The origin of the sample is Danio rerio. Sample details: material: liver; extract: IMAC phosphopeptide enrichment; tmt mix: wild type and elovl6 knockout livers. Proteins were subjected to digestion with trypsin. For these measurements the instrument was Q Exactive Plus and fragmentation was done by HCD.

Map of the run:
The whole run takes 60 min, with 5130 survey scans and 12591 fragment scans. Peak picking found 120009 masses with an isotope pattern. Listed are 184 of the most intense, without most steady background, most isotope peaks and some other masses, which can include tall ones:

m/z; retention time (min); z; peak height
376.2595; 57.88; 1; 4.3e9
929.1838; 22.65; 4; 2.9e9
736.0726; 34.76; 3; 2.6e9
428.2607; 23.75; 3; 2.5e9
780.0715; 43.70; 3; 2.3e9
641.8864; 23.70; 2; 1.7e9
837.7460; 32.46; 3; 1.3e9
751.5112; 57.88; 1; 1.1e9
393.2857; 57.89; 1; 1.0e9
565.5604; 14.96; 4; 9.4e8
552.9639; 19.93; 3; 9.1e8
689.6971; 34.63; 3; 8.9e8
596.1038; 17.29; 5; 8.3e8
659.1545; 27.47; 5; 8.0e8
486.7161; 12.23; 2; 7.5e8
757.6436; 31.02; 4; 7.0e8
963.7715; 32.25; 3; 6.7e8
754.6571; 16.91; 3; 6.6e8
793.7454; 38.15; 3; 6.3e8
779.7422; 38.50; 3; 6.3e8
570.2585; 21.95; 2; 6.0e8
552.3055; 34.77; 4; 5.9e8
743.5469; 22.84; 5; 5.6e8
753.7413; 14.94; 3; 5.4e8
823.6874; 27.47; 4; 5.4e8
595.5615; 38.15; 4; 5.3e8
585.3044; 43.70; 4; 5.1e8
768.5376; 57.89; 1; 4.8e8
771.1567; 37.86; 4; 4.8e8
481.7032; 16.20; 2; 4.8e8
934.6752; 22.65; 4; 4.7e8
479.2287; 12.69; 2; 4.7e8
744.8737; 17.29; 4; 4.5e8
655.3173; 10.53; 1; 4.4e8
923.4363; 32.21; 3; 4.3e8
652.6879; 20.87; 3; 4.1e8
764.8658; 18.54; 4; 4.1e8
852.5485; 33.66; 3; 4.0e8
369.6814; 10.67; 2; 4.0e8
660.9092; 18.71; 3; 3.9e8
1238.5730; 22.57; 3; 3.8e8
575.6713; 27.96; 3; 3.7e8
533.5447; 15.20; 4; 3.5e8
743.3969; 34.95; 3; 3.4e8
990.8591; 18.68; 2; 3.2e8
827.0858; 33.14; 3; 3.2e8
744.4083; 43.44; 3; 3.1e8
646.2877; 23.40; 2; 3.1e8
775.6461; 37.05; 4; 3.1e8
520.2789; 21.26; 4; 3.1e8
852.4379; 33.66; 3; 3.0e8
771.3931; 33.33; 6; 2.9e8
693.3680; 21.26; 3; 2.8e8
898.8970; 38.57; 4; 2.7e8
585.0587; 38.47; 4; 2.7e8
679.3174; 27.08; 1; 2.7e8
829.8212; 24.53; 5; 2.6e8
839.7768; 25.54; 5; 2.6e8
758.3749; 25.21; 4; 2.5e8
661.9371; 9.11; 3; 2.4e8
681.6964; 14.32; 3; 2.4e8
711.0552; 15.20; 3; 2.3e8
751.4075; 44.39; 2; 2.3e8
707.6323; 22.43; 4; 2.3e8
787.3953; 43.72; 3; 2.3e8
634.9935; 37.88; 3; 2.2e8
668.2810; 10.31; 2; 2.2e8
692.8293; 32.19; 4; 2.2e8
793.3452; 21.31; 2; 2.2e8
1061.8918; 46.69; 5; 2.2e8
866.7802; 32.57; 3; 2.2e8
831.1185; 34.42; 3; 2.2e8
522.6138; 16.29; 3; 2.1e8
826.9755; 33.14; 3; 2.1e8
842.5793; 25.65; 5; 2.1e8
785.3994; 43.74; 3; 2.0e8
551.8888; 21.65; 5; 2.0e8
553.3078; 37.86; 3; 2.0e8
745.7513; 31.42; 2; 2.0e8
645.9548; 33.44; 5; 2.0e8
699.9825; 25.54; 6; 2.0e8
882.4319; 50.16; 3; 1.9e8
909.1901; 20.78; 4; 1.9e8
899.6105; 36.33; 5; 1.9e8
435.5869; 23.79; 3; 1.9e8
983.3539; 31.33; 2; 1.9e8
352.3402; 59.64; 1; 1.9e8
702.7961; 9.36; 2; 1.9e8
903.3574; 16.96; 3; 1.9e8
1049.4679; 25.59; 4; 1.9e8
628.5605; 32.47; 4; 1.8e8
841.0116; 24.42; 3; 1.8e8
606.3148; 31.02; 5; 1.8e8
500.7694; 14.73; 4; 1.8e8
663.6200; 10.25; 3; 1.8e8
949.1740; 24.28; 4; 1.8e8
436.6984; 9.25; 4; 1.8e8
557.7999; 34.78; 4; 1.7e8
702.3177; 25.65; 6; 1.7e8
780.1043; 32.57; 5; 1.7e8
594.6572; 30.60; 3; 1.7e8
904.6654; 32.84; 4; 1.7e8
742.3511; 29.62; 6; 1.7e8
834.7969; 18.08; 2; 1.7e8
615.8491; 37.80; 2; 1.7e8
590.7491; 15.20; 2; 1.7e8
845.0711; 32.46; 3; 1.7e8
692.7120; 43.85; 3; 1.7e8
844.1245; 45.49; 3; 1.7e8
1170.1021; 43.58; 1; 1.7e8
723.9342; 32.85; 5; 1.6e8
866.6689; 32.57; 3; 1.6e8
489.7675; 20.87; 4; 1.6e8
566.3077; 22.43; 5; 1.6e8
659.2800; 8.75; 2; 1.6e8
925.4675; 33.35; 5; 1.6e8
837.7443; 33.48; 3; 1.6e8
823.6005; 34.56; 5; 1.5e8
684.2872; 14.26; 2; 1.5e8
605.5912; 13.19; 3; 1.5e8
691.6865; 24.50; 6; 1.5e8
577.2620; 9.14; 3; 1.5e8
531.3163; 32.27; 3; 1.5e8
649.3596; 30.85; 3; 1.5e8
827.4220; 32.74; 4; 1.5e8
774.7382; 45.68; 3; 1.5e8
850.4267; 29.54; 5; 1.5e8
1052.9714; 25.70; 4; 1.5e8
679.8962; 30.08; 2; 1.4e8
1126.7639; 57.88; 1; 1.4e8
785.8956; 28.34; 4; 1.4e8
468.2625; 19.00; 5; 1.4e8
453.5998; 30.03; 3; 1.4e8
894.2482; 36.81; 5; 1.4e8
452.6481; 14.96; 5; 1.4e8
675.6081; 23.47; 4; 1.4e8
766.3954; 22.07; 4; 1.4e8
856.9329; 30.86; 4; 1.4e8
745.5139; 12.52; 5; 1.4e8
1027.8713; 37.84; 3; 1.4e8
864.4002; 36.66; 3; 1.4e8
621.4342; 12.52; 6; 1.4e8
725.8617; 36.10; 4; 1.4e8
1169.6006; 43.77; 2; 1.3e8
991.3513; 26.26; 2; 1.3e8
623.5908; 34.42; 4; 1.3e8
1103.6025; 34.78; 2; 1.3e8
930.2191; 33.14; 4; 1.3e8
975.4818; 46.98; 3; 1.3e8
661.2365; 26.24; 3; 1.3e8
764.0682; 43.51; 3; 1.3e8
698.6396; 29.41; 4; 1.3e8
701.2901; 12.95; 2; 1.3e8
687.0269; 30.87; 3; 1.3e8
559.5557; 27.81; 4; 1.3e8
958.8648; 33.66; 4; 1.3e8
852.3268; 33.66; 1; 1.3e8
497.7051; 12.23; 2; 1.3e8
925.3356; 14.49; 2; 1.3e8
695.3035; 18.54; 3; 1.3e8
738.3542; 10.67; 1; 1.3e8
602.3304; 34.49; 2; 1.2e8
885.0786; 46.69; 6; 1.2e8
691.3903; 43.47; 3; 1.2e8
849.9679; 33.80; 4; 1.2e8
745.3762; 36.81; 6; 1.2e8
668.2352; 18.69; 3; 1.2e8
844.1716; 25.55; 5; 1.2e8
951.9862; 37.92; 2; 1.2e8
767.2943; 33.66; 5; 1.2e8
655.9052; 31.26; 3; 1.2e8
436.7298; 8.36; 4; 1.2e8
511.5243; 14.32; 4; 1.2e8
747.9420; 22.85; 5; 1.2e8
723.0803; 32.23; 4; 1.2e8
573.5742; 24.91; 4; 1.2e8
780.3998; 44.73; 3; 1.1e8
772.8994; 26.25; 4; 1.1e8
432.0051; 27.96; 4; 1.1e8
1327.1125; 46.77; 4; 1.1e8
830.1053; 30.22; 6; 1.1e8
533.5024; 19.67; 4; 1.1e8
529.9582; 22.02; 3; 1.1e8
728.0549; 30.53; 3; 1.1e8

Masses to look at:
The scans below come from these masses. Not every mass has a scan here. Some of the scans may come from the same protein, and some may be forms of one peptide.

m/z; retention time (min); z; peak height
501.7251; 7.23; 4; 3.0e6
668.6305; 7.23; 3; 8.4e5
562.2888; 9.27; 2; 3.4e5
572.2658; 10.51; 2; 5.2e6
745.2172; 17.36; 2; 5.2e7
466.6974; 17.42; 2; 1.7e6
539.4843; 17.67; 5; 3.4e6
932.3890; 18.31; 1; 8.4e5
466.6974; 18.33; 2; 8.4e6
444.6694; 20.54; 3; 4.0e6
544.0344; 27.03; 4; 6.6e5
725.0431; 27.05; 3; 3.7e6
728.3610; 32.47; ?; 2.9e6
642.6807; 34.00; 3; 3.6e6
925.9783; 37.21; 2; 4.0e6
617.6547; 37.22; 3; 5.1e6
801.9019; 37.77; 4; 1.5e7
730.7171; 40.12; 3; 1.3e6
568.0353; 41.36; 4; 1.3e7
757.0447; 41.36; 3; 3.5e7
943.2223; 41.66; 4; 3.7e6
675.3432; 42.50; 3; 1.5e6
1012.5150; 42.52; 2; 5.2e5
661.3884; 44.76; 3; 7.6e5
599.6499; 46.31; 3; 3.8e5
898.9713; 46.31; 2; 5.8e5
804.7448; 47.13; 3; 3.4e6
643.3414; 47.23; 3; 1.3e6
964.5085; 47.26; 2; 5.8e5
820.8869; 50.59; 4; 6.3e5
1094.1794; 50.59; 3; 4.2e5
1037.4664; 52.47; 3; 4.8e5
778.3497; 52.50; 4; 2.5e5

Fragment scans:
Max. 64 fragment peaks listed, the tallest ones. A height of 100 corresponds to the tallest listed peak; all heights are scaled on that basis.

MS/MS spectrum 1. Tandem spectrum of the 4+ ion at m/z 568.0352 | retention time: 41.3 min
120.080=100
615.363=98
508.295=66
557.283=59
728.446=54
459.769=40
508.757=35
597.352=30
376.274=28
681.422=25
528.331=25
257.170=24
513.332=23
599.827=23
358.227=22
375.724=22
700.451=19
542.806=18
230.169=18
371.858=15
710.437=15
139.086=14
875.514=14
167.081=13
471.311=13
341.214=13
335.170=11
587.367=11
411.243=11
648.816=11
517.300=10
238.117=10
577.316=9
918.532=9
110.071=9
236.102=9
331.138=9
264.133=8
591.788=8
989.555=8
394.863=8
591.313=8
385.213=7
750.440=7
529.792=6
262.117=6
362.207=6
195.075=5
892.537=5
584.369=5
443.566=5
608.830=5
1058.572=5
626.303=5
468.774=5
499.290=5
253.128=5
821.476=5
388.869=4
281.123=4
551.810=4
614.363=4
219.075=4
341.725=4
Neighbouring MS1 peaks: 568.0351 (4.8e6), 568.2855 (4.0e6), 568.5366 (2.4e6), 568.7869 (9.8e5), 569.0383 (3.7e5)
Likeliest peptide: (tmt)-QLGSIFNS(ph)PPAS(ph)PAHK(tmt) (high)
From: Acetylserotonin O-methyltransferase-like (asmtl, Q7SXW8)
Fragment annotation: 376.274 y1, 513.332 y2, 257.170 y2^2+, 584.369 y3, 681.422 y4, 341.214 y4^2+, 508.757 y7^2+, 557.283 y8^2+, 371.858 y8^3+, 358.227 b1, 471.311 b2, 528.331 b3, 615.363 b4, 728.446 b5, 875.514 b6, 989.555 b7, 750.440 y5-H3PO4, 375.724 y5-H3PO4^2+, 821.476 y6-H3PO4, 411.243 y6-H3PO4^2+, 918.532 y7-H3PO4, 459.769 y7-H3PO4^2+, 508.295 y8-H3PO4^2+, 591.788 y9-H3PO4^2+, 648.816 y10-H3PO4^2+, 597.352 b4-H2O, 710.437 b5-H2O, 1058.572 b8-H3PO4, 587.367 a4, 700.451 a5, 262.117 FN internal, 110.071 imm(H), 120.080 imm(F), 230.169 cleaved tag

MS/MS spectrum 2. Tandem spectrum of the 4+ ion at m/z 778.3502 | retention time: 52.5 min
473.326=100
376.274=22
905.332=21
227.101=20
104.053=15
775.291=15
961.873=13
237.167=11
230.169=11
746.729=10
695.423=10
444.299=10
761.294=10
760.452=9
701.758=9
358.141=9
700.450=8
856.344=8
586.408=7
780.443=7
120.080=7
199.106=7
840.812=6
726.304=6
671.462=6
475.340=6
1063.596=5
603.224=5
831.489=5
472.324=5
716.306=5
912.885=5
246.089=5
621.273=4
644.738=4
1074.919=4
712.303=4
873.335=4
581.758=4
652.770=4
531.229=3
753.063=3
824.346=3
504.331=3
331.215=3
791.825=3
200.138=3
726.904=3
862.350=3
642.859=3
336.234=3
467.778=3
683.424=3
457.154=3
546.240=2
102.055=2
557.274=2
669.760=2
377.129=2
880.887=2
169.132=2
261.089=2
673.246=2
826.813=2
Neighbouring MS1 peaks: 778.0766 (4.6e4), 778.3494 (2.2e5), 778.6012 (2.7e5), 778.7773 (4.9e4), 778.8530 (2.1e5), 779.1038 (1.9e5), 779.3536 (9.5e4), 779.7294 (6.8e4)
Likeliest peptide: (tmt)-M(ox)EDSHS(ph)FEGGFMELPEMMNLPK(tmt) (low); or (tmt)-M(ox)EDS(ph)HSFEGGFMELPEMMNLPK(tmt) (low)
From: Serine/threonine-protein kinase LMTK2 (lmtk2, E7EZL0)
Fragment annotation, assuming the first: 376.274 y1, 473.326 y2, 237.167 y2^2+, 586.408 y3, 700.450 y4, 831.489 y5, 621.273 b3, 644.738 b8^2+, 673.246 b9^2+, 701.758 b10^2+, 775.291 b11^2+, 840.812 b12^2+, 905.332 b13^2+, 961.873 b14^2+, 1074.919 b16^2+, 683.424 y4-NH3, 557.274 b3-CH4SO, 531.229 b7-H3PO4^2+, 652.770 b10-H3PO4^2+, 726.304 b11-H3PO4^2+, 791.825 b12-H3PO4^2+, 856.344 b13-H3PO4^2+, 912.885 b14-H3PO4^2+, 199.106 PE-CO internal, 227.101 PE internal, 246.089 MN internal, 261.089 ME internal, 358.141 PEM internal, 377.129 MMN internal, 603.224 PEMMN internal, 716.306 PEMMNL internal, 102.055 imm(E), 104.053 imm(M), 120.080 imm(F), 230.169 cleaved tag

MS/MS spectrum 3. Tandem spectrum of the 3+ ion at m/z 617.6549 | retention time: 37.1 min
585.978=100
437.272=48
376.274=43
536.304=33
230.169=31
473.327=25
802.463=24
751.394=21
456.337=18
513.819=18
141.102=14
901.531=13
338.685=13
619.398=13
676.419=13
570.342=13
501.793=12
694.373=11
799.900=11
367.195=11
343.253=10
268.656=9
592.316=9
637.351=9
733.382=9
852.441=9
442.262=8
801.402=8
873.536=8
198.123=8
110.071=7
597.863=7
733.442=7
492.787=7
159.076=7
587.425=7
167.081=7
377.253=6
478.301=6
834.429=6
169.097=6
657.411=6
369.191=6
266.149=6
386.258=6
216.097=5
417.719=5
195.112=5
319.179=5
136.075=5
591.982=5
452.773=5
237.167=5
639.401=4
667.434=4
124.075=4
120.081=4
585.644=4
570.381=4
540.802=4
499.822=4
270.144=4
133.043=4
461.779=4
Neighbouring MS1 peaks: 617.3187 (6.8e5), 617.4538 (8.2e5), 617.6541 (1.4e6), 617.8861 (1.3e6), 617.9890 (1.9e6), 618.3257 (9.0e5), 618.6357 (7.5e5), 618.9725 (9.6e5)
Likeliest peptide: (tmt)-IIYGGS(ph)VTGGTC(cam)K(tmt) (fairly high)
From: Triosephosphate isomerase B (tpi1b, Q90XG0)
Fragment annotation: 376.274 y1, 536.304 y2, 268.656 y2^2+, 637.351 y3, 319.179 y3^2+, 694.373 y4, 751.394 y5, 852.441 y6, 343.253 b1, 456.337 b2, 619.398 b3, 676.419 b4, 733.442 b5, 338.685 y4-H2O^2+, 733.382 y5-H2O, 367.195 y5-H2O^2+, 834.429 y6-H2O, 417.719 y6-H2O^2+, 802.463 b6-H3PO4, 901.531 b7-H3PO4, 216.097 TGG internal, 133.043 imm(C(cam)), 136.075 imm(Y), 230.169 cleaved tag

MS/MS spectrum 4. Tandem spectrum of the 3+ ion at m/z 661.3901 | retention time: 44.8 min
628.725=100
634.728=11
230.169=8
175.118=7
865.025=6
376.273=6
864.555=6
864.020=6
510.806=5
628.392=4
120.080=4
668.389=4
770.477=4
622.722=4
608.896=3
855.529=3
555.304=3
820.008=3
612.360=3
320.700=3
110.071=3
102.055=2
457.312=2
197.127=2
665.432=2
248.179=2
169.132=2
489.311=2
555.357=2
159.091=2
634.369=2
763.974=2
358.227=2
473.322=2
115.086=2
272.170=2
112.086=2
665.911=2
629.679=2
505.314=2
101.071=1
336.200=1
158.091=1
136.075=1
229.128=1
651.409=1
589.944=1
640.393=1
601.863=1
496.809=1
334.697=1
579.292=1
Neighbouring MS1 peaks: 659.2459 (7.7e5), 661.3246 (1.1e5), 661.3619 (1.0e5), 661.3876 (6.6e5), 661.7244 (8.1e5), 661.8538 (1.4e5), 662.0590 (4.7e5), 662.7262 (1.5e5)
Likeliest peptide: (tmt)-QQS(ph)LPVRPVIPLVAR (high)
From: TBC1 domain family member 22B isoform X1 (tbc1d22b, A0A8M3B1S8)
Fragment annotation: 175.118 y1, 555.357 y5, 864.555 y8, 608.896 y11^2+, 665.432 y12^2+, 358.227 b1, 158.091 y1-NH3, 229.128 y2-NH3, 651.409 y6-NH3, 763.974 y14-H3PO4^2+, 555.304 b3-H3PO4, 668.389 b4-H3PO4, 510.806 b7-H3PO4^2+, 770.477 b12-H3PO4^2+, 820.008 b13-H3PO4^2+, 855.529 b14-H3PO4^2+, 628.725 precursor-H3PO4^3+, 169.132 PV-CO internal, 197.127 PV internal, 101.071 imm(Q), 112.086 imm(R-NH3), 230.169 cleaved tag

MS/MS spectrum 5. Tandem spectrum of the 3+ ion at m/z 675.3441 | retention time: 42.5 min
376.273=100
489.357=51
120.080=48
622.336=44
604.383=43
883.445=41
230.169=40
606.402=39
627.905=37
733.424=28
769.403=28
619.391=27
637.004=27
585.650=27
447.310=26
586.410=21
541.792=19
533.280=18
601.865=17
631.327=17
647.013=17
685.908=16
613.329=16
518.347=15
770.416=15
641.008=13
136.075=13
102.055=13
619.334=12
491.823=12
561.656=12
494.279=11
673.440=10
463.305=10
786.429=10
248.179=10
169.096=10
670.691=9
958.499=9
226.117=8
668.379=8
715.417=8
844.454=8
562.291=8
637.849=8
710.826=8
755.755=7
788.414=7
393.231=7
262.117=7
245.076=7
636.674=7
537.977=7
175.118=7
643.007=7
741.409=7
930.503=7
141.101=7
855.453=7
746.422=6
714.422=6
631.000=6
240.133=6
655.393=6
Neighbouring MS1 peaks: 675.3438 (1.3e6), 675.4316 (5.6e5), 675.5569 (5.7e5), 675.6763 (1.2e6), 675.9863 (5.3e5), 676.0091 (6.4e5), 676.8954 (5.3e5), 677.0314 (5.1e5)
Likeliest peptide: (tmt)-YTQFNIS(ph)QEDLK(tmt) (high)
From: Rho GTPase-activating protein 27 isoform X1 (arhgap27l, A0AC58J1T2)
Fragment annotation: 376.273 y1, 489.357 y2, 604.383 y3, 733.424 y4, 393.231 b1, 494.279 b2, 622.336 b3, 769.403 b4, 883.445 b5, 715.417 y4-H2O, 844.454 y5-NH3, 930.503 y6-H3PO4, 741.409 a4, 855.453 a5, 245.076 ED internal, 262.117 FN internal, 102.055 imm(E), 120.080 imm(F), 136.075 imm(Y), 230.169 cleaved tag

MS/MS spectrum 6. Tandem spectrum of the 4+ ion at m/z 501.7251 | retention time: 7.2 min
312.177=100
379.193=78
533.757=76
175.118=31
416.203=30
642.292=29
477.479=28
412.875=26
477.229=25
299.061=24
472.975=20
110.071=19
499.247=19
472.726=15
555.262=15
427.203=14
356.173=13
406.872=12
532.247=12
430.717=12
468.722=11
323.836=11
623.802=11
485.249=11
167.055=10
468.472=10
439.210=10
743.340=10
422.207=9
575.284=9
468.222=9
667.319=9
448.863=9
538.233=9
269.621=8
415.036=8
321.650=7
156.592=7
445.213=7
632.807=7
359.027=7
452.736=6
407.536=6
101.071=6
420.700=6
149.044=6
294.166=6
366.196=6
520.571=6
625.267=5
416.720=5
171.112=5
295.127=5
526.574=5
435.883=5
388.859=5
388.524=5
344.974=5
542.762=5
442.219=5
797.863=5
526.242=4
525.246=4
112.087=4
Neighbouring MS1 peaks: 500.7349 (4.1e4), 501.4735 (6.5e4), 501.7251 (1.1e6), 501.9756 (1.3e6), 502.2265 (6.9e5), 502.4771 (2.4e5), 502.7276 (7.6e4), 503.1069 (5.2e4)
Likeliest peptide: (tmt)-ETDREHS(ph)PTSQDHR (high)
From: Pre-mRNA 3'-end-processing factor FIP1 isoform X1 (fip1l1a, A0AC58I7F9)
Fragment annotation: 175.118 y1, 312.177 y2, 156.592 y2^2+, 427.203 y3, 555.262 y4, 642.292 y5, 321.650 y5^2+, 743.340 y6, 420.700 y7^2+, 575.284 b3, 366.196 b4^2+, 430.717 b5^2+, 499.247 b6^2+, 294.166 y2-H2O, 538.233 y4-NH3, 269.621 y4-NH3^2+, 625.267 y5-NH3, 422.207 b5-NH3^2+, 533.757 b7-H3PO4^2+, 632.807 b9-H3PO4^2+, 797.863 b12-H3PO4^2+, 477.229 precursor-H3PO4^4+, 101.071 imm(Q), 110.071 imm(H), 112.087 imm(R-NH3), 477.479 precursor-H3PO4^4+ M+1

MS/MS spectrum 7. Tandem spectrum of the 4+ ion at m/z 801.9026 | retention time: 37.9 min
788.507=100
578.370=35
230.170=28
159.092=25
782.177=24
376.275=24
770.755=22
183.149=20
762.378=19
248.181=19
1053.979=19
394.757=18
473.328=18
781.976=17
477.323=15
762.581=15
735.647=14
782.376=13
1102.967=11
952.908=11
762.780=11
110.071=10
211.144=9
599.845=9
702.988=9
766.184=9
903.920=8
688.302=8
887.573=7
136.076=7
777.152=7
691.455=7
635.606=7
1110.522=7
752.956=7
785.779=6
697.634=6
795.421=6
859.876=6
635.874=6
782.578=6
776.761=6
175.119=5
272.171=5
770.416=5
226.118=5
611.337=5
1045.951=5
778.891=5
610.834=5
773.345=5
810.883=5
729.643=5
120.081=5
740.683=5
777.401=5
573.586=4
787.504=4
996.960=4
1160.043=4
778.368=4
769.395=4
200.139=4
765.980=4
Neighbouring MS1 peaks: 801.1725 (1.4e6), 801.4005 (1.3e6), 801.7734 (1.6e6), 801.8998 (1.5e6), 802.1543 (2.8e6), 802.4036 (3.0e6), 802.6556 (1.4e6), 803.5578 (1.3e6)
Likeliest peptide: (tmt)-GGPHS(ph)SGGRGSQTQDEGWNIVPITTK(tmt) (low); or (tmt)-GGPHSS(ph)GGRGSQTQDEGWNIVPITTK(tmt) (very low); or (tmt)-GGPHSSGGRGS(ph)QTQDEGWNIVPITTK(tmt) (very low); or (tmt)-GGPHSSGGRGSQT(ph)QDEGWNIVPITTK(tmt) (very low)
From: Eukaryotic translation initiation factor 4 gamma 1a (eif4g1a, A1L1W1)
Fragment annotation, assuming the first: 376.275 y1, 477.323 y2, 578.370 y3, 691.455 y4, 788.507 y5, 394.757 y5^2+, 887.573 y6, 859.876 b15^2+, 573.586 b15^3+, 952.908 b17^2+, 635.606 b17^3+, 1045.951 b18^2+, 697.634 b18^3+, 1102.967 b19^2+, 735.647 b19^3+, 773.345 b20^3+, 810.883 b15-H3PO4^2+, 903.920 b17-H3PO4^2+, 996.960 b18-H3PO4^2+, 1053.979 b19-H3PO4^2+, 1110.522 b20-H3PO4^2+, 777.401 precursor-H3PO4^4+, 183.149 PI-CO internal, 211.144 PI internal, 110.071 imm(H), 159.092 imm(W), 230.170 cleaved tag

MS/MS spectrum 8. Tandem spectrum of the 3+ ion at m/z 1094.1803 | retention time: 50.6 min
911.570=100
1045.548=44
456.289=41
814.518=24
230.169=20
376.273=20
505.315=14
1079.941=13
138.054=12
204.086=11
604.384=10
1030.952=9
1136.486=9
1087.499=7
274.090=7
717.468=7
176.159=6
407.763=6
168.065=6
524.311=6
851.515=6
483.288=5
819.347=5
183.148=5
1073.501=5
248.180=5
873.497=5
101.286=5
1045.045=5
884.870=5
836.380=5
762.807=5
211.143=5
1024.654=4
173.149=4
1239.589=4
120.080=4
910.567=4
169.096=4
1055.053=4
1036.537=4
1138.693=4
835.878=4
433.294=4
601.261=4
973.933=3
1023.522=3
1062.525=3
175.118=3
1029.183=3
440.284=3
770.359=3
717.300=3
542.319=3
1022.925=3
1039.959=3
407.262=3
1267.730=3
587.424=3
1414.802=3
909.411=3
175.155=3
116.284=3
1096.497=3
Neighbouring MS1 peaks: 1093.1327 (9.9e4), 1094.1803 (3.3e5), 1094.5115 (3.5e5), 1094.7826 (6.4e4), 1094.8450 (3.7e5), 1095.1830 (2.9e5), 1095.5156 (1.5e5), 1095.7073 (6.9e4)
Likeliest peptide: (tmt)-SRS(ph)PS(ph)HEEYC(cam)IMFENLPPLVEK(tmt) (low); or (tmt)-S(ph)RSPS(ph)HEEYC(cam)IMFENLPPLVEK(tmt) (very low); or (tmt)-S(ph)RS(ph)PSHEEYC(cam)IMFENLPPLVEK(tmt) (very low)
From: RNA binding motif protein 12B (rbm12bb, E7F6E2)
Fragment annotation, assuming the first: 376.273 y1, 505.315 y2, 604.384 y3, 717.468 y4, 814.518 y5, 407.763 y5^2+, 911.570 y6, 456.289 y6^2+, 1024.654 y7, 1138.693 y8, 1267.730 y9, 1414.802 y10, 542.319 b3-H3PO4, 601.261 b8-H3PO4^2+, 762.807 b10-H3PO4^2+, 819.347 b11-H3PO4^2+, 884.870 b12-H3PO4^2+, 1022.925 b14-H3PO4^2+, 1079.941 b15-H3PO4^2+, 1136.486 b16-H3PO4^2+, 183.148 LP-CO internal, 211.143 LP internal, 407.262 PPLV internal, 120.080 imm(F), 230.169 cleaved tag

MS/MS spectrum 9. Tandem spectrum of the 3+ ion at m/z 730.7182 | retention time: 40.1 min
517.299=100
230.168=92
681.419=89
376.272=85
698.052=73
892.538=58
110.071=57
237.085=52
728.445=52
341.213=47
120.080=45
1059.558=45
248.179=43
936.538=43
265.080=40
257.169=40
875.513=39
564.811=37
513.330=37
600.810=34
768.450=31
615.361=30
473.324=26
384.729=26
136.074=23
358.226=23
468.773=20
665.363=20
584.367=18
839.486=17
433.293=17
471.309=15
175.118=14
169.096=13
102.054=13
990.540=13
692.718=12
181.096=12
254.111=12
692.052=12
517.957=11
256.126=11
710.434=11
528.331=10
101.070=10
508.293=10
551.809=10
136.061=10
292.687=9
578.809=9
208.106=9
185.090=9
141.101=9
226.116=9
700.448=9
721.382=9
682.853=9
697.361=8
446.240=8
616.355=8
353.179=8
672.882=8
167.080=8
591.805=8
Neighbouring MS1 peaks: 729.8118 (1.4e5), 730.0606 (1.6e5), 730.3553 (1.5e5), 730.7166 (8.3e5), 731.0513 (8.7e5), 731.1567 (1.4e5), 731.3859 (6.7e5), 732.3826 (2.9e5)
Compared with scan 1, this peptide measures about 78.98 Da lighter. Recurring here: scan 1's b5, b6, y1, y2, y2^2+, y3, y4 and y4^2+.
Likeliest peptide: (tmt)-QLGSIFN(deam)S(ph)PPASPAHK(tmt) (fairly high)
From: Acetylserotonin O-methyltransferase-like (asmtl, Q7SXW8)
Fragment annotation: 376.272 y1, 513.330 y2, 257.169 y2^2+, 584.367 y3, 292.687 y3^2+, 681.419 y4, 341.213 y4^2+, 768.450 y5, 384.729 y5^2+, 839.486 y6, 936.538 y7, 468.773 y7^2+, 517.299 y8^2+, 358.226 b1, 471.309 b2, 528.331 b3, 615.361 b4, 728.445 b5, 875.513 b6, 990.540 b7, 508.293 y8-H2O^2+, 551.809 y9-H3PO4^2+, 682.853 y11-H3PO4^2+, 710.434 b5-H2O, 1059.558 b8-H3PO4, 700.448 a5, 698.052 precursor-H3PO4^3+, 141.101 PA-CO internal, 167.080 SP-H2O internal, 169.096 PA internal, 185.090 SP internal, 256.126 PAS internal, 353.179 PPAS internal, 101.070 imm(Q), 110.071 imm(H), 120.080 imm(F), 230.168 cleaved tag

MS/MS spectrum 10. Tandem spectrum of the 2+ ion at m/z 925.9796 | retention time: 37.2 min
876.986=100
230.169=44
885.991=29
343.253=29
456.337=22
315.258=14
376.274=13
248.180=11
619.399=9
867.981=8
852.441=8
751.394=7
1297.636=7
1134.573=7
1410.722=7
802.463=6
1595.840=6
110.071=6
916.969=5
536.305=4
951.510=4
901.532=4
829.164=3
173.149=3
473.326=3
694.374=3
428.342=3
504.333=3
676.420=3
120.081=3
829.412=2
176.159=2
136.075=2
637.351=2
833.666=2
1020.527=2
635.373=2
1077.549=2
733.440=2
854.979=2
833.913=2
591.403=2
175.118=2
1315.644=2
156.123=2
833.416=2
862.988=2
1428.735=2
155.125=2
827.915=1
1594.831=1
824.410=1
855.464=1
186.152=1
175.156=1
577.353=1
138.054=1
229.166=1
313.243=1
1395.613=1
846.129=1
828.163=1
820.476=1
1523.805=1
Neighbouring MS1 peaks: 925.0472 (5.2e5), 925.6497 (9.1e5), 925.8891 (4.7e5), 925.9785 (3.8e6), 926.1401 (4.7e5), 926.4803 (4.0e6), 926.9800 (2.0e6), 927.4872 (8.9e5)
The same neutral mass as scan 3, at another charge and at about the same time. Recurring here: scan 3's b4, b5, y1, y2, y3, y4, y5 and y6.
Likeliest peptide: (tmt)-IIYGGS(ph)VTGGTC(cam)K(tmt) (high)
From: Triosephosphate isomerase B (tpi1b, Q90XG0)
Fragment annotation: 376.274 y1, 536.305 y2, 637.351 y3, 694.374 y4, 751.394 y5, 852.441 y6, 951.510 y7, 1395.613 y11, 343.253 b1, 456.337 b2, 619.399 b3, 676.420 b4, 733.440 b5, 1315.644 b11, 1020.527 y8-H3PO4, 1077.549 y9-H3PO4, 1134.573 y10-H3PO4, 1410.722 y12-H3PO4, 802.463 b6-H3PO4, 901.532 b7-H3PO4, 1297.636 b11-H2O, 315.258 a1, 428.342 a2, 591.403 a3, 876.986 precursor-H3PO4^2+, 916.969 precursor-H2O^2+, 136.075 imm(Y), 230.169 cleaved tag

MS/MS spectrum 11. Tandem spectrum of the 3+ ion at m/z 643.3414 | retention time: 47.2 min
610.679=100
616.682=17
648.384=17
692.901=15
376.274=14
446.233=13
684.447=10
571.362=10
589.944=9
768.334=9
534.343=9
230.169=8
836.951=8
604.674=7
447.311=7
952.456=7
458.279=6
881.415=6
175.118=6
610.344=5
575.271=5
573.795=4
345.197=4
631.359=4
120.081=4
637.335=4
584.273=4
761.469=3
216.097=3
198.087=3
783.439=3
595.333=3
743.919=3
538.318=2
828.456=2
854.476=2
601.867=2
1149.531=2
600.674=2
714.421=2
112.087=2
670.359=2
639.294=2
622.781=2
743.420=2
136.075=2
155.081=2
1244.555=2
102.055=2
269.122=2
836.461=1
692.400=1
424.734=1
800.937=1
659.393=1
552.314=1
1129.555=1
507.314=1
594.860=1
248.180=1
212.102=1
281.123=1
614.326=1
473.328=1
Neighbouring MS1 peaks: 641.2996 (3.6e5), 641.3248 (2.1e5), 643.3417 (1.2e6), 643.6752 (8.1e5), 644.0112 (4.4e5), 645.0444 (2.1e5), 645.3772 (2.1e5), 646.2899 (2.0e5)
Likeliest peptide: (tmt)-S(ph)IEELANTLNSAK(tmt) (high)
From: Triosephosphate isomerase B (tpi1b, Q90XG0)
Fragment annotation: 376.274 y1, 447.311 y2, 534.343 y3, 648.384 y4, 761.469 y5, 639.294 b3, 768.334 b4, 881.415 b5, 952.456 b6, 631.359 y4-NH3, 670.359 b4-H3PO4, 783.439 b5-H3PO4, 854.476 b6-H3PO4, 1149.531 b8-H2O, 610.679 precursor-H3PO4^3+, 637.335 precursor-H2O^3+, 198.087 NT-H2O internal, 216.097 NT internal, 102.055 imm(E), 230.169 cleaved tag

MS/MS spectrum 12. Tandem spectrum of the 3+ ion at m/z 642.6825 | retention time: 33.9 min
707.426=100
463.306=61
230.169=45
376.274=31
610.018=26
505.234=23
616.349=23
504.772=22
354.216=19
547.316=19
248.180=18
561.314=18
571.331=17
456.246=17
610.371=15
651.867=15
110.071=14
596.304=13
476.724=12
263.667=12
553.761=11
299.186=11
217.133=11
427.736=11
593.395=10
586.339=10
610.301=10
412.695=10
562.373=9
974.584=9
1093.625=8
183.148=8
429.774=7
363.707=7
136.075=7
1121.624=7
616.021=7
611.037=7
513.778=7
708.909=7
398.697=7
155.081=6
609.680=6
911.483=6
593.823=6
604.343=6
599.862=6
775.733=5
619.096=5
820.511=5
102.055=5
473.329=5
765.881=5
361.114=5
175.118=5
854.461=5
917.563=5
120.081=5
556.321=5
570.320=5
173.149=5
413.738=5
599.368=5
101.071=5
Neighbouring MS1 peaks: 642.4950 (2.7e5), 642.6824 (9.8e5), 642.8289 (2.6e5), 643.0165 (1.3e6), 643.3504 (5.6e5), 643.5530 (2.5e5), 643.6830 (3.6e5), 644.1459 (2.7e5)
Likeliest peptide: (tmt)-RAS(ph)AEQGPLPFSK(tmt) (high)
From: RNA binding motif protein 12B (rbm12bb, E7F6E2)
Fragment annotation: 376.274 y1, 463.306 y2, 610.371 y3, 707.426 y4, 354.216 y4^2+, 820.511 y5, 917.563 y6, 974.584 y7, 616.349 y9^2+, 651.867 y10^2+, 412.695 b5^2+, 476.724 b6^2+, 505.234 b7^2+, 553.761 b8^2+, 610.301 b9^2+, 263.667 b3-H3PO4^2+, 299.186 b4-H3PO4^2+, 363.707 b5-H3PO4^2+, 854.461 b6-H3PO4, 427.736 b6-H3PO4^2+, 911.483 b7-H3PO4, 456.246 b7-H3PO4^2+, 504.772 b8-H3PO4^2+, 1121.624 b9-H3PO4, 561.314 b9-H3PO4^2+, 596.304 a3, 610.018 precursor-H3PO4^3+, 155.081 GP internal, 101.071 imm(Q), 102.055 imm(E), 120.081 imm(F), 230.169 cleaved tag

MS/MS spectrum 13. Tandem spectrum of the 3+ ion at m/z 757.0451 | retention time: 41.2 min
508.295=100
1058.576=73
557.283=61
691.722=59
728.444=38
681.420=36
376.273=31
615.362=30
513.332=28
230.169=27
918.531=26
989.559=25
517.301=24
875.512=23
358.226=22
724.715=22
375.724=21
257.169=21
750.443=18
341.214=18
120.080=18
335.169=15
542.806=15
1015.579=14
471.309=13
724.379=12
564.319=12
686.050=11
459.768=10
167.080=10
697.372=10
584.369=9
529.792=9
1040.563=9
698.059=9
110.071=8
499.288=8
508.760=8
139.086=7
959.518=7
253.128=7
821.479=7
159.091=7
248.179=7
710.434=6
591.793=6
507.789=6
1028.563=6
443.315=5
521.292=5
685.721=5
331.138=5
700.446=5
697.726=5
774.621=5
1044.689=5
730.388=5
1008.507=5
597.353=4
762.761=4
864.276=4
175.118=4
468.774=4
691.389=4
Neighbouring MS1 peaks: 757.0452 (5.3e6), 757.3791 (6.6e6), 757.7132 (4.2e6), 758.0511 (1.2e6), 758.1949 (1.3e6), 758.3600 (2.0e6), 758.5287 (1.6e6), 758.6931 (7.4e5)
The same neutral mass as scan 1, at another charge and at about the same time. Recurring here: that scan's y1, y2, y2^2+, y3, y4, y4^2+, y7^2+ and y8^2+.
Likeliest peptide: (tmt)-QLGSIFNS(ph)PPAS(ph)PAHK(tmt) (high)
From: Acetylserotonin O-methyltransferase-like (asmtl, Q7SXW8)
Fragment annotation: 376.273 y1, 513.332 y2, 257.169 y2^2+, 584.369 y3, 681.420 y4, 341.214 y4^2+, 508.760 y7^2+, 557.283 y8^2+, 358.226 b1, 471.309 b2, 615.362 b4, 728.444 b5, 875.512 b6, 989.559 b7, 750.443 y5-H3PO4, 375.724 y5-H3PO4^2+, 821.479 y6-H3PO4, 918.531 y7-H3PO4, 459.768 y7-H3PO4^2+, 1015.579 y8-H3PO4, 508.295 y8-H3PO4^2+, 591.793 y9-H3PO4^2+, 597.353 b4-H2O, 710.434 b5-H2O, 1058.576 b8-H3PO4, 443.315 a2, 724.379 precursor-H3PO4^3+, 110.071 imm(H), 120.080 imm(F), 230.169 cleaved tag, 724.715 precursor-H3PO4^3+ M+1

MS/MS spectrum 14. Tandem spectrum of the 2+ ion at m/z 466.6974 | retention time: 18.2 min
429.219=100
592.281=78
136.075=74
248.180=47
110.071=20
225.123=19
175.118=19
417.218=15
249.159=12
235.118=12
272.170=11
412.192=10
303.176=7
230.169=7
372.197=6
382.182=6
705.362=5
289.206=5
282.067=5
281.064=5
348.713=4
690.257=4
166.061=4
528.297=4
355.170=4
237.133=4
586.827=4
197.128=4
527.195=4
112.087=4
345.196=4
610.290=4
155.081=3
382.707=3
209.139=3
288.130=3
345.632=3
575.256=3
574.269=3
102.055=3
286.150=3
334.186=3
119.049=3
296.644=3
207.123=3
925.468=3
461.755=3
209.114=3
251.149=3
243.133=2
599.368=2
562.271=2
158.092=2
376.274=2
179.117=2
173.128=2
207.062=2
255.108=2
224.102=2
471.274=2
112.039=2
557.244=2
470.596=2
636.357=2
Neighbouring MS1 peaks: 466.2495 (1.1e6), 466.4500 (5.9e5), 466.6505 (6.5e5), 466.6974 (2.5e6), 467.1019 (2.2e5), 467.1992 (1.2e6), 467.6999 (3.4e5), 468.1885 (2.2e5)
Likeliest peptide: (ac)-SLYGS(ph)QR (high)
From: Desmoplakin-B isoform X1 (dspb, A0AC58I232)
Fragment annotation: 175.118 y1, 303.176 y2, 527.195 y4, 690.257 y5, 345.632 y5^2+, 243.133 b2, 158.092 y1-NH3, 286.150 y2-NH3, 372.197 y3-H3PO4, 429.219 y4-H3PO4, 592.281 y5-H3PO4, 296.644 y5-H3PO4^2+, 705.362 y6-H3PO4, 225.123 b2-H2O, 102.055 a1, 112.087 imm(R-NH3), 136.075 imm(Y)

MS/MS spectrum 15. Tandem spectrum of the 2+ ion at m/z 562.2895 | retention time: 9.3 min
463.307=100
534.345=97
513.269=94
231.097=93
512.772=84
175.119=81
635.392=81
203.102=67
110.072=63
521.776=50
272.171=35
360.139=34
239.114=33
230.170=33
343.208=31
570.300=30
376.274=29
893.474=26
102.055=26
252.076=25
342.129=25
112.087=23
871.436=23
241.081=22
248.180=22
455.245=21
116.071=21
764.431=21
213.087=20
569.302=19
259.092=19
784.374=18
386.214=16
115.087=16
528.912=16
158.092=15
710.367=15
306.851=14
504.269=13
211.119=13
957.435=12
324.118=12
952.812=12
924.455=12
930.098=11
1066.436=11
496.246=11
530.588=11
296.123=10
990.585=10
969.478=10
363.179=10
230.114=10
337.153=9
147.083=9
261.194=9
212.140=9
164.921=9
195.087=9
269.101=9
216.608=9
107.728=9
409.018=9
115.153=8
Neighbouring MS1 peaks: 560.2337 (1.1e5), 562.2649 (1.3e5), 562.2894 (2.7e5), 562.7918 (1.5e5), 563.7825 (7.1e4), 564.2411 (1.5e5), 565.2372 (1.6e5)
Likeliest peptide: not identified

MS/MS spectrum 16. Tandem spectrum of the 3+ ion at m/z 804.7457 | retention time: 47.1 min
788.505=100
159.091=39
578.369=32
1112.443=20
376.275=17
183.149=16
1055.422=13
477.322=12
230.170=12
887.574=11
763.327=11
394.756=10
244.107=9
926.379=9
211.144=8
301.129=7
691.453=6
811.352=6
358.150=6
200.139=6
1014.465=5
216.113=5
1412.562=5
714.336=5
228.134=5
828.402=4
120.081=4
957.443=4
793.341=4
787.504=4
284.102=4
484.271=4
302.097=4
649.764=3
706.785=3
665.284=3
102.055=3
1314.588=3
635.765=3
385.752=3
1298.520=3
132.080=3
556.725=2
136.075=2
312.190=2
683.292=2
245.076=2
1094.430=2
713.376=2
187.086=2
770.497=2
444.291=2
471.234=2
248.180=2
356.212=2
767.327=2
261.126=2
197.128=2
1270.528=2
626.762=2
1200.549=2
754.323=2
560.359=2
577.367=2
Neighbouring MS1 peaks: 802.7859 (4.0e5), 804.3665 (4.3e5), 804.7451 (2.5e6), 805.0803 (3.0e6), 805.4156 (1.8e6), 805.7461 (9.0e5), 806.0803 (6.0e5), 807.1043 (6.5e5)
Likeliest peptide: (tmt)-GS(ph)QTQDEGWNIVPITTK(tmt) (high)
From: Eukaryotic translation initiation factor 4 gamma 1a (eif4g1a, A1L1W1)
Fragment annotation: 376.275 y1, 477.322 y2, 578.369 y3, 691.453 y4, 788.505 y5, 394.756 y5^2+, 887.574 y6, 444.291 y6^2+, 683.292 b4, 811.352 b5, 926.379 b6, 1055.422 b7, 1112.443 b8, 1298.520 b9, 1412.562 b10, 560.359 y3-H2O, 770.497 y5-H2O, 385.752 y5-H2O^2+, 356.212 b2-H3PO4, 484.271 b3-H3PO4, 665.284 b4-H2O, 713.376 b5-H3PO4, 793.341 b5-H2O, 828.402 b6-H3PO4, 957.443 b7-H3PO4, 1014.465 b8-H3PO4, 1094.430 b8-H2O, 1200.549 b9-H3PO4, 1314.588 b10-H3PO4, 1270.528 a9, 183.149 PI-CO internal, 197.128 VP internal, 200.139 NI-CO internal, 211.144 PI internal, 216.113 GW-CO internal, 228.134 NI internal, 244.107 GW internal, 245.076 DE internal, 301.129 WN internal, 302.097 DEG internal, 312.190 PIT internal, 358.150 GWN internal, 471.234 GWNI internal, 102.055 imm(E), 159.091 imm(W), 230.170 cleaved tag

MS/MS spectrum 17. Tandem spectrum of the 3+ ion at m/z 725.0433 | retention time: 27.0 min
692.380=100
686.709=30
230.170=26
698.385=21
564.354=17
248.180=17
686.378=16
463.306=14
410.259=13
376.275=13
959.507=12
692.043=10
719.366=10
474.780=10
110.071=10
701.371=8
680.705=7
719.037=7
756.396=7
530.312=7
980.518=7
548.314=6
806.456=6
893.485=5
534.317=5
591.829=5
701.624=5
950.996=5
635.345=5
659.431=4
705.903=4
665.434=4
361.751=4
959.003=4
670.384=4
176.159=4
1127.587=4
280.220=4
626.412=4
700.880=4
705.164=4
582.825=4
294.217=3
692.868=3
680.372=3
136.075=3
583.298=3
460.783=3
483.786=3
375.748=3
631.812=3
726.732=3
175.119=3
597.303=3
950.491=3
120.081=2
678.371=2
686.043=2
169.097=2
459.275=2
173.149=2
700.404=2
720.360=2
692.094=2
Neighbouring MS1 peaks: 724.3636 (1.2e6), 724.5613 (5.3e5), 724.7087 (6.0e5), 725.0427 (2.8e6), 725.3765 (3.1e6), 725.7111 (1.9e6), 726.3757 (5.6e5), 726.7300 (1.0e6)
Likeliest peptide: (tmt)-K(tmt)YS(ph)EFSSNQTSK(tmt) (high)
From: Adhesion G protein-coupled receptor E5 isoform X1 (adgre5a, A0AC58J3R6)
Fragment annotation: 376.275 y1, 463.306 y2, 564.354 y3, 806.456 y5, 893.485 y6, 980.518 y7, 1127.587 y8, 294.217 b1^2+, 375.748 b2^2+, 597.303 b5^2+, 410.259 b3-H3PO4^2+, 474.780 b4-H3PO4^2+, 548.314 b5-H3PO4^2+, 591.829 b6-H3PO4^2+, 631.812 b6-H2O^2+, 635.345 b7-H3PO4^2+, 756.396 b9-H3PO4^2+, 692.380 precursor-H3PO4^3+, 719.037 precursor-H2O^3+, 719.366 precursor-NH3^3+, 120.081 imm(F), 136.075 imm(Y), 230.170 cleaved tag

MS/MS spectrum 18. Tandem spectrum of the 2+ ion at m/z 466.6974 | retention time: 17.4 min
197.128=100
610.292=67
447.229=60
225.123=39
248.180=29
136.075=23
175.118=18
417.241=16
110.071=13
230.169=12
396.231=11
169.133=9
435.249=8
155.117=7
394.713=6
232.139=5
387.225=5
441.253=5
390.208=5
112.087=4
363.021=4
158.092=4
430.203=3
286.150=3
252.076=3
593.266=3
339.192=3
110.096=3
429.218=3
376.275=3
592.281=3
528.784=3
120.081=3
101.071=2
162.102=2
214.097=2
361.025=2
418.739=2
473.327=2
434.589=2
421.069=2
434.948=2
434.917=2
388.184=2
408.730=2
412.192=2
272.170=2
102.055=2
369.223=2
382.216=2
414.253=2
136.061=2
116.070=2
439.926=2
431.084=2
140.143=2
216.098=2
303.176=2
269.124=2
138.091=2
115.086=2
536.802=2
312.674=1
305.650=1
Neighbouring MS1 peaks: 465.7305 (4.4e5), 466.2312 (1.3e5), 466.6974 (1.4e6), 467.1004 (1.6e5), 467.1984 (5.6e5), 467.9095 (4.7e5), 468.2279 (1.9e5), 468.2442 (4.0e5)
Likeliest peptide: (ac)-S(ph)LYGSQR (high)
From: Desmoplakin-B isoform X1 (dspb, A0AC58I232)
Fragment annotation: 175.118 y1, 303.176 y2, 390.208 y3, 447.229 y4, 610.292 y5, 305.650 y5^2+, 158.092 y1-NH3, 286.150 y2-NH3, 429.218 y4-H2O, 430.203 y4-NH3, 592.281 y5-H2O, 593.266 y5-NH3, 225.123 b2-H3PO4, 388.184 b3-H3PO4, 216.098 SQ internal, 101.071 imm(Q), 112.087 imm(R-NH3), 136.075 imm(Y)

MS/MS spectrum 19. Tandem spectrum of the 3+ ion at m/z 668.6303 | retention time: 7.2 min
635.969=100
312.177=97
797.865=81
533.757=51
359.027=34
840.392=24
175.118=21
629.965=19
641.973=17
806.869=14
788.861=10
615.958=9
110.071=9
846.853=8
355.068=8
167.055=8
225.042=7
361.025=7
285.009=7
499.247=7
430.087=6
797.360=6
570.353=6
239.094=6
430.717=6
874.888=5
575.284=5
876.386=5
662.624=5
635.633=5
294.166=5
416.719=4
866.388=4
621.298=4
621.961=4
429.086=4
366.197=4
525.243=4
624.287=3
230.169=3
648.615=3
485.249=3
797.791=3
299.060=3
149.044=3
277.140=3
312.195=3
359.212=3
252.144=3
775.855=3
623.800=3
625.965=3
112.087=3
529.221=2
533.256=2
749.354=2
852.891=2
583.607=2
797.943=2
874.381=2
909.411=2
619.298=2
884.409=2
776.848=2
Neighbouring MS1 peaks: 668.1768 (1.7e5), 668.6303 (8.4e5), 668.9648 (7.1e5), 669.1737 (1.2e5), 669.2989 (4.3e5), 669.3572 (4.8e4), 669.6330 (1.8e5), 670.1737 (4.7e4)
Same neutral mass as scan 6, at another charge and at about the same time. The peaks in common include that scan's b3, b4^2+, b5^2+, b6^2+, y1 and y2.
Likeliest peptide: (tmt)-ETDREHS(ph)PTSQDHR (high)
From: Pre-mRNA 3'-end-processing factor FIP1 isoform X1 (fip1l1a, A0AC58I7F9)
Fragment annotation: 175.118 y1, 312.177 y2, 840.392 y7, 359.212 b1, 575.284 b3, 366.197 b4^2+, 430.717 b5^2+, 499.247 b6^2+, 846.853 b12^2+, 294.166 y2-H2O, 624.287 y5-H2O, 909.411 y8-H3PO4, 533.757 b7-H3PO4^2+, 797.865 b12-H3PO4^2+, 866.388 b13-H3PO4^2+, 635.969 precursor-H3PO4^3+, 662.624 precursor-H2O^3+, 529.221 PTSQD internal, 110.071 imm(H), 112.087 imm(R-NH3), 230.169 cleaved tag

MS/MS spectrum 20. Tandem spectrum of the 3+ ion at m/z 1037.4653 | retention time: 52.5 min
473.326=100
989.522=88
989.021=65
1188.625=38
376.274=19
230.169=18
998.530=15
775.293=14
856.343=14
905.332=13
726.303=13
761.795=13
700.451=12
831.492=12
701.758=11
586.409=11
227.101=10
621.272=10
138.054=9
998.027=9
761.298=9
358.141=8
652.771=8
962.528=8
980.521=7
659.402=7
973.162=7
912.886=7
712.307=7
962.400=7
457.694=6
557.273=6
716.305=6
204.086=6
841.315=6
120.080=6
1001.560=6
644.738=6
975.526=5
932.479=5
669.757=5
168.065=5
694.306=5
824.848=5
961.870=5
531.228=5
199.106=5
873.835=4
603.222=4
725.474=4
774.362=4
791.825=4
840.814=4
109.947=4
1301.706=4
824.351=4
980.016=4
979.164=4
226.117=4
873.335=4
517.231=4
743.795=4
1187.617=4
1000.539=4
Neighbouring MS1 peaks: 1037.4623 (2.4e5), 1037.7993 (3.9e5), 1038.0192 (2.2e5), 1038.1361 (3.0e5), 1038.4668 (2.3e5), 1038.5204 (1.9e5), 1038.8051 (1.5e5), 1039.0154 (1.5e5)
Likeliest peptide: (tmt)-M(ox)EDS(ph)HSFEGGFMELPEMMNLPK(tmt) (low); or (tmt)-M(ox)EDSHS(ph)FEGGFMELPEMMNLPK(tmt) (low)
From: Serine/threonine-protein kinase LMTK2 (lmtk2, E7EZL0)
Fragment annotation, assuming the first: 376.274 y1, 473.326 y2, 586.409 y3, 700.451 y4, 831.492 y5, 962.528 y6, 1188.625 y8, 1301.706 y9, 621.272 b3, 644.738 b8^2+, 701.758 b10^2+, 775.293 b11^2+, 840.814 b12^2+, 905.332 b13^2+, 961.870 b14^2+, 557.273 b3-CH4SO, 457.694 b6-H3PO4^2+, 531.228 b7-H3PO4^2+, 652.771 b10-H3PO4^2+, 726.303 b11-H3PO4^2+, 791.825 b12-H3PO4^2+, 856.343 b13-H3PO4^2+, 912.886 b14-H3PO4^2+, 199.106 PE-CO internal, 227.101 PE internal, 358.141 PEM internal, 603.222 PEMMN internal, 716.305 PEMMNL internal, 120.080 imm(F), 230.169 cleaved tag, 841.315 b12^2+ M+1

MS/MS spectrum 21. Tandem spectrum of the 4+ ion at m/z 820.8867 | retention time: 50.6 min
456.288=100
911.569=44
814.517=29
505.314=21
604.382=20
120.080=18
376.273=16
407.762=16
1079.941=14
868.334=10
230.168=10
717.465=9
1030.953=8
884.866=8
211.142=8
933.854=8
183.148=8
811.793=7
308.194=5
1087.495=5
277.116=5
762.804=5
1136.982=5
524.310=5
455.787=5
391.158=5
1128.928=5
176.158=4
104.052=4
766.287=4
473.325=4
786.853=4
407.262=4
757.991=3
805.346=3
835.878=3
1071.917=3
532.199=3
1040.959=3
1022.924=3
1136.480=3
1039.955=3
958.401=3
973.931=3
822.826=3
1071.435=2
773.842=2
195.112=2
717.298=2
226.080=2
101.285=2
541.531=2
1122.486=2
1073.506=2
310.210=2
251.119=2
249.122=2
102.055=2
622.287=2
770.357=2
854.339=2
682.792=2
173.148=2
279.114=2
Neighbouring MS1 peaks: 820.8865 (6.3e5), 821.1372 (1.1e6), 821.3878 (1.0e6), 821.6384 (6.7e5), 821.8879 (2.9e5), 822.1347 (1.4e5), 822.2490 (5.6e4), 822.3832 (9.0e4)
Likeliest peptide: (tmt)-SRS(ph)PS(ph)HEEYC(cam)IMFENLPPLVEK(tmt) (low); or (tmt)-S(ph)RS(ph)PSHEEYC(cam)IMFENLPPLVEK(tmt) (low); or (tmt)-S(ph)RSPS(ph)HEEYC(cam)IMFENLPPLVEK(tmt) (very low); or (tmt)-SRS(ph)PSHEEY(ph)C(cam)IMFENLPPLVEK(tmt) (very low)
From: RNA binding motif protein 12B (rbm12bb, E7F6E2)
Fragment annotation, assuming the first: 376.273 y1, 505.314 y2, 604.382 y3, 717.465 y4, 814.517 y5, 407.762 y5^2+, 911.569 y6, 456.288 y6^2+, 811.793 b10^2+, 541.531 b10^3+, 868.334 b11^2+, 933.854 b12^2+, 1071.917 b14^2+, 1128.928 b15^2+, 622.287 b3-H2O, 682.792 b9-H3PO4^2+, 762.804 b10-H3PO4^2+, 884.866 b12-H3PO4^2+, 958.401 b13-H3PO4^2+, 1022.924 b14-H3PO4^2+, 1079.941 b15-H3PO4^2+, 1136.480 b16-H3PO4^2+, 183.148 LP-CO internal, 195.112 PP internal, 211.142 LP internal, 249.122 FE-CO internal, 251.119 MF-CO internal, 277.116 FE internal, 279.114 MF internal, 308.194 LPP internal, 310.210 PLV internal, 391.158 FEN internal, 407.262 PPLV internal, 102.055 imm(E), 104.052 imm(M), 120.080 imm(F), 230.168 cleaved tag, 1136.982 b16-H3PO4^2+ M+1

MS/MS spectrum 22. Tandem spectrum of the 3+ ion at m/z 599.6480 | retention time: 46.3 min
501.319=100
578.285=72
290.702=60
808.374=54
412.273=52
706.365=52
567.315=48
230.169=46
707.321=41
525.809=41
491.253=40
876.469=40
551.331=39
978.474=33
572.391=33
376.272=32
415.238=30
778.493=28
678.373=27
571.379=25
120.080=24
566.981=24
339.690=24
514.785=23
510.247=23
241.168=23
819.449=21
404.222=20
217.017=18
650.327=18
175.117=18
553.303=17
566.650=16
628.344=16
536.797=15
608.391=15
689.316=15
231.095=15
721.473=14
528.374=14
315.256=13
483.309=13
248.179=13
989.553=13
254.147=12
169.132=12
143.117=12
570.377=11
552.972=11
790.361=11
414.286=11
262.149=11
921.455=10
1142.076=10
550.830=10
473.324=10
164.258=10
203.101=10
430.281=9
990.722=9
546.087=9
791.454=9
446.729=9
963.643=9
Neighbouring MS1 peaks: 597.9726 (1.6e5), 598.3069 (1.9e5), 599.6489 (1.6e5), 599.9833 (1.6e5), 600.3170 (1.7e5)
Likeliest peptide: (tmt)-LS(ph)PVLGLTESSAASR (high)
From: FHF complex subunit HOOK-interacting protein 1B (fhip1b, B0V207)
Fragment annotation: 175.117 y1, 262.149 y2, 404.222 y4, 491.253 y5, 578.285 y6, 707.321 y7, 808.374 y8, 921.455 y9, 978.474 y10, 510.247 b2, 706.365 b4, 819.449 b5, 876.469 b6, 989.553 b7, 689.316 y7-H2O, 790.361 y8-H2O, 412.273 b2-H3PO4, 608.391 b4-H3PO4, 721.473 b5-H3PO4, 778.493 b6-H3PO4, 315.256 a1, 678.373 a4, 791.454 a5, 566.981 precursor-H3PO4^3+, 203.101 TE-CO internal, 231.095 TE internal, 230.169 cleaved tag, 567.315 precursor-H3PO4^3+ M+1

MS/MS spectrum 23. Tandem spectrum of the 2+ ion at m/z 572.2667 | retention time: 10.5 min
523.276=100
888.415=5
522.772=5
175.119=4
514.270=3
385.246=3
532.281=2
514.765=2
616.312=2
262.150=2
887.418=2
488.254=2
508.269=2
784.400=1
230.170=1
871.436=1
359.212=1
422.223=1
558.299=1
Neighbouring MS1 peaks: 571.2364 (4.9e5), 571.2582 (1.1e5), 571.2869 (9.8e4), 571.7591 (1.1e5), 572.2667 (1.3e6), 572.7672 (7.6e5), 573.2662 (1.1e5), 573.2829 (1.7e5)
Likeliest peptide: (tmt)-EEQVS(ph)SR (low)
From: Phospholipase (pld1a, B0V1J1), if the peptide is right
Fragment annotation: 175.119 y1, 262.150 y2, 359.212 b1, 488.254 b2, 616.312 b3, 558.299 y5-H3PO4, 784.400 b5-H3PO4, 871.436 b6-H3PO4, 523.276 precursor-H3PO4^2+, 230.170 cleaved tag

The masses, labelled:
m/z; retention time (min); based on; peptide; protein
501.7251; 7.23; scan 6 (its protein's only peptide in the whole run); (tmt)-ETDREHS(ph)PTSQDHR; fip1l1a (rests on one peptide)
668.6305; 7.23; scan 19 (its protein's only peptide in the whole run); (tmt)-ETDREHS(ph)PTSQDHR; fip1l1a (rests on one peptide)
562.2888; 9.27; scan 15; unknown; -
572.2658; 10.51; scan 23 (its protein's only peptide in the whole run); (tmt)-EEQVS(ph)SR (uncertain); pld1a, if the peptide is right (rests on one peptide)
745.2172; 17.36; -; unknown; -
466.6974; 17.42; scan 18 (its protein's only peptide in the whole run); (ac)-S(ph)LYGSQR; dspb (rests on one peptide)
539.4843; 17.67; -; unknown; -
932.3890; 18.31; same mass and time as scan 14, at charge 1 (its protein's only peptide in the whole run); (ac)-SLYGS(ph)QR; dspb (rests on one peptide)
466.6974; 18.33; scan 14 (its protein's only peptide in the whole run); (ac)-SLYGS(ph)QR; dspb (rests on one peptide)
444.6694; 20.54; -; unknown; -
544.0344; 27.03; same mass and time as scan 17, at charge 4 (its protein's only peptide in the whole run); (tmt)-K(tmt)YS(ph)EFSSNQTSK(tmt); adgre5a (rests on one peptide)
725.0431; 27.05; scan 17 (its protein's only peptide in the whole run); (tmt)-K(tmt)YS(ph)EFSSNQTSK(tmt); adgre5a (rests on one peptide)
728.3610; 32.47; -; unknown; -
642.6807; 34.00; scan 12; (tmt)-RAS(ph)AEQGPLPFSK(tmt); rbm12bb
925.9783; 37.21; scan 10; (tmt)-IIYGGS(ph)VTGGTC(cam)K(tmt); tpi1b
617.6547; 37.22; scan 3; (tmt)-IIYGGS(ph)VTGGTC(cam)K(tmt); tpi1b
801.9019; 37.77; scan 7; (tmt)-GGPHS(ph)SGGRGSQTQDEGWNIVPITTK(tmt) (site uncertain); eif4g1a
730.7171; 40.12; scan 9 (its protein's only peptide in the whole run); (tmt)-QLGSIFN(deam)S(ph)PPASPAHK(tmt); asmtl (rests on one peptide)
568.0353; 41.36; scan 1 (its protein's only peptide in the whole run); (tmt)-QLGSIFNS(ph)PPAS(ph)PAHK(tmt); asmtl (rests on one peptide)
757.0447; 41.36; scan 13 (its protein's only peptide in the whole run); (tmt)-QLGSIFNS(ph)PPAS(ph)PAHK(tmt); asmtl (rests on one peptide)
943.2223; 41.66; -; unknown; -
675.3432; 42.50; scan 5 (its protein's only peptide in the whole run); (tmt)-YTQFNIS(ph)QEDLK(tmt); arhgap27l (rests on one peptide)
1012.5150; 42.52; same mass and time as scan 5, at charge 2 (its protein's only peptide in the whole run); (tmt)-YTQFNIS(ph)QEDLK(tmt); arhgap27l (rests on one peptide)
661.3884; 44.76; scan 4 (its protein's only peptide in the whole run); (tmt)-QQS(ph)LPVRPVIPLVAR; tbc1d22b (rests on one peptide)
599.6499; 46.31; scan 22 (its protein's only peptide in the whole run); (tmt)-LS(ph)PVLGLTESSAASR; fhip1b (rests on one peptide)
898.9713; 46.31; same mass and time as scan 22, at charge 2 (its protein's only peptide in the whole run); (tmt)-LS(ph)PVLGLTESSAASR; fhip1b (rests on one peptide)
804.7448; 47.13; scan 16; (tmt)-GS(ph)QTQDEGWNIVPITTK(tmt); eif4g1a
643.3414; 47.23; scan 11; (tmt)-S(ph)IEELANTLNSAK(tmt); tpi1b
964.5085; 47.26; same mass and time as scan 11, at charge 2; (tmt)-S(ph)IEELANTLNSAK(tmt); tpi1b
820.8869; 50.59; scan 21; (tmt)-SRS(ph)PS(ph)HEEYC(cam)IMFENLPPLVEK(tmt) (site uncertain); rbm12bb
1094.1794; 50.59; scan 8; (tmt)-SRS(ph)PS(ph)HEEYC(cam)IMFENLPPLVEK(tmt) (site uncertain); rbm12bb
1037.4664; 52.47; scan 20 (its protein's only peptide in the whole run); (tmt)-M(ox)EDS(ph)HSFEGGFMELPEMMNLPK(tmt) (site uncertain); lmtk2 (rests on one peptide)
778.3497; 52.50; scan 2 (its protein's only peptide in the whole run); (tmt)-M(ox)EDSHS(ph)FEGGFMELPEMMNLPK(tmt) (site uncertain); lmtk2 (rests on one peptide)

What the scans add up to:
- Scans 3, 10 and 11: 2 peptides of Triosephosphate isomerase B (tpi1b, Q90XG0). These scans cover residues 20-32 and 206-218 of its 248 residues.
- Scans 7 and 16: 2 peptides of Eukaryotic translation initiation factor 4 gamma 1a (eif4g1a, A1L1W1). These scans cover residues 1006-1031 of its 1585 residues.
- Scans 8, 12 and 21: 2 peptides of RNA binding motif protein 12B (rbm12bb, E7F6E2). These scans cover residues 104-116 and 267-288 of its 685 residues.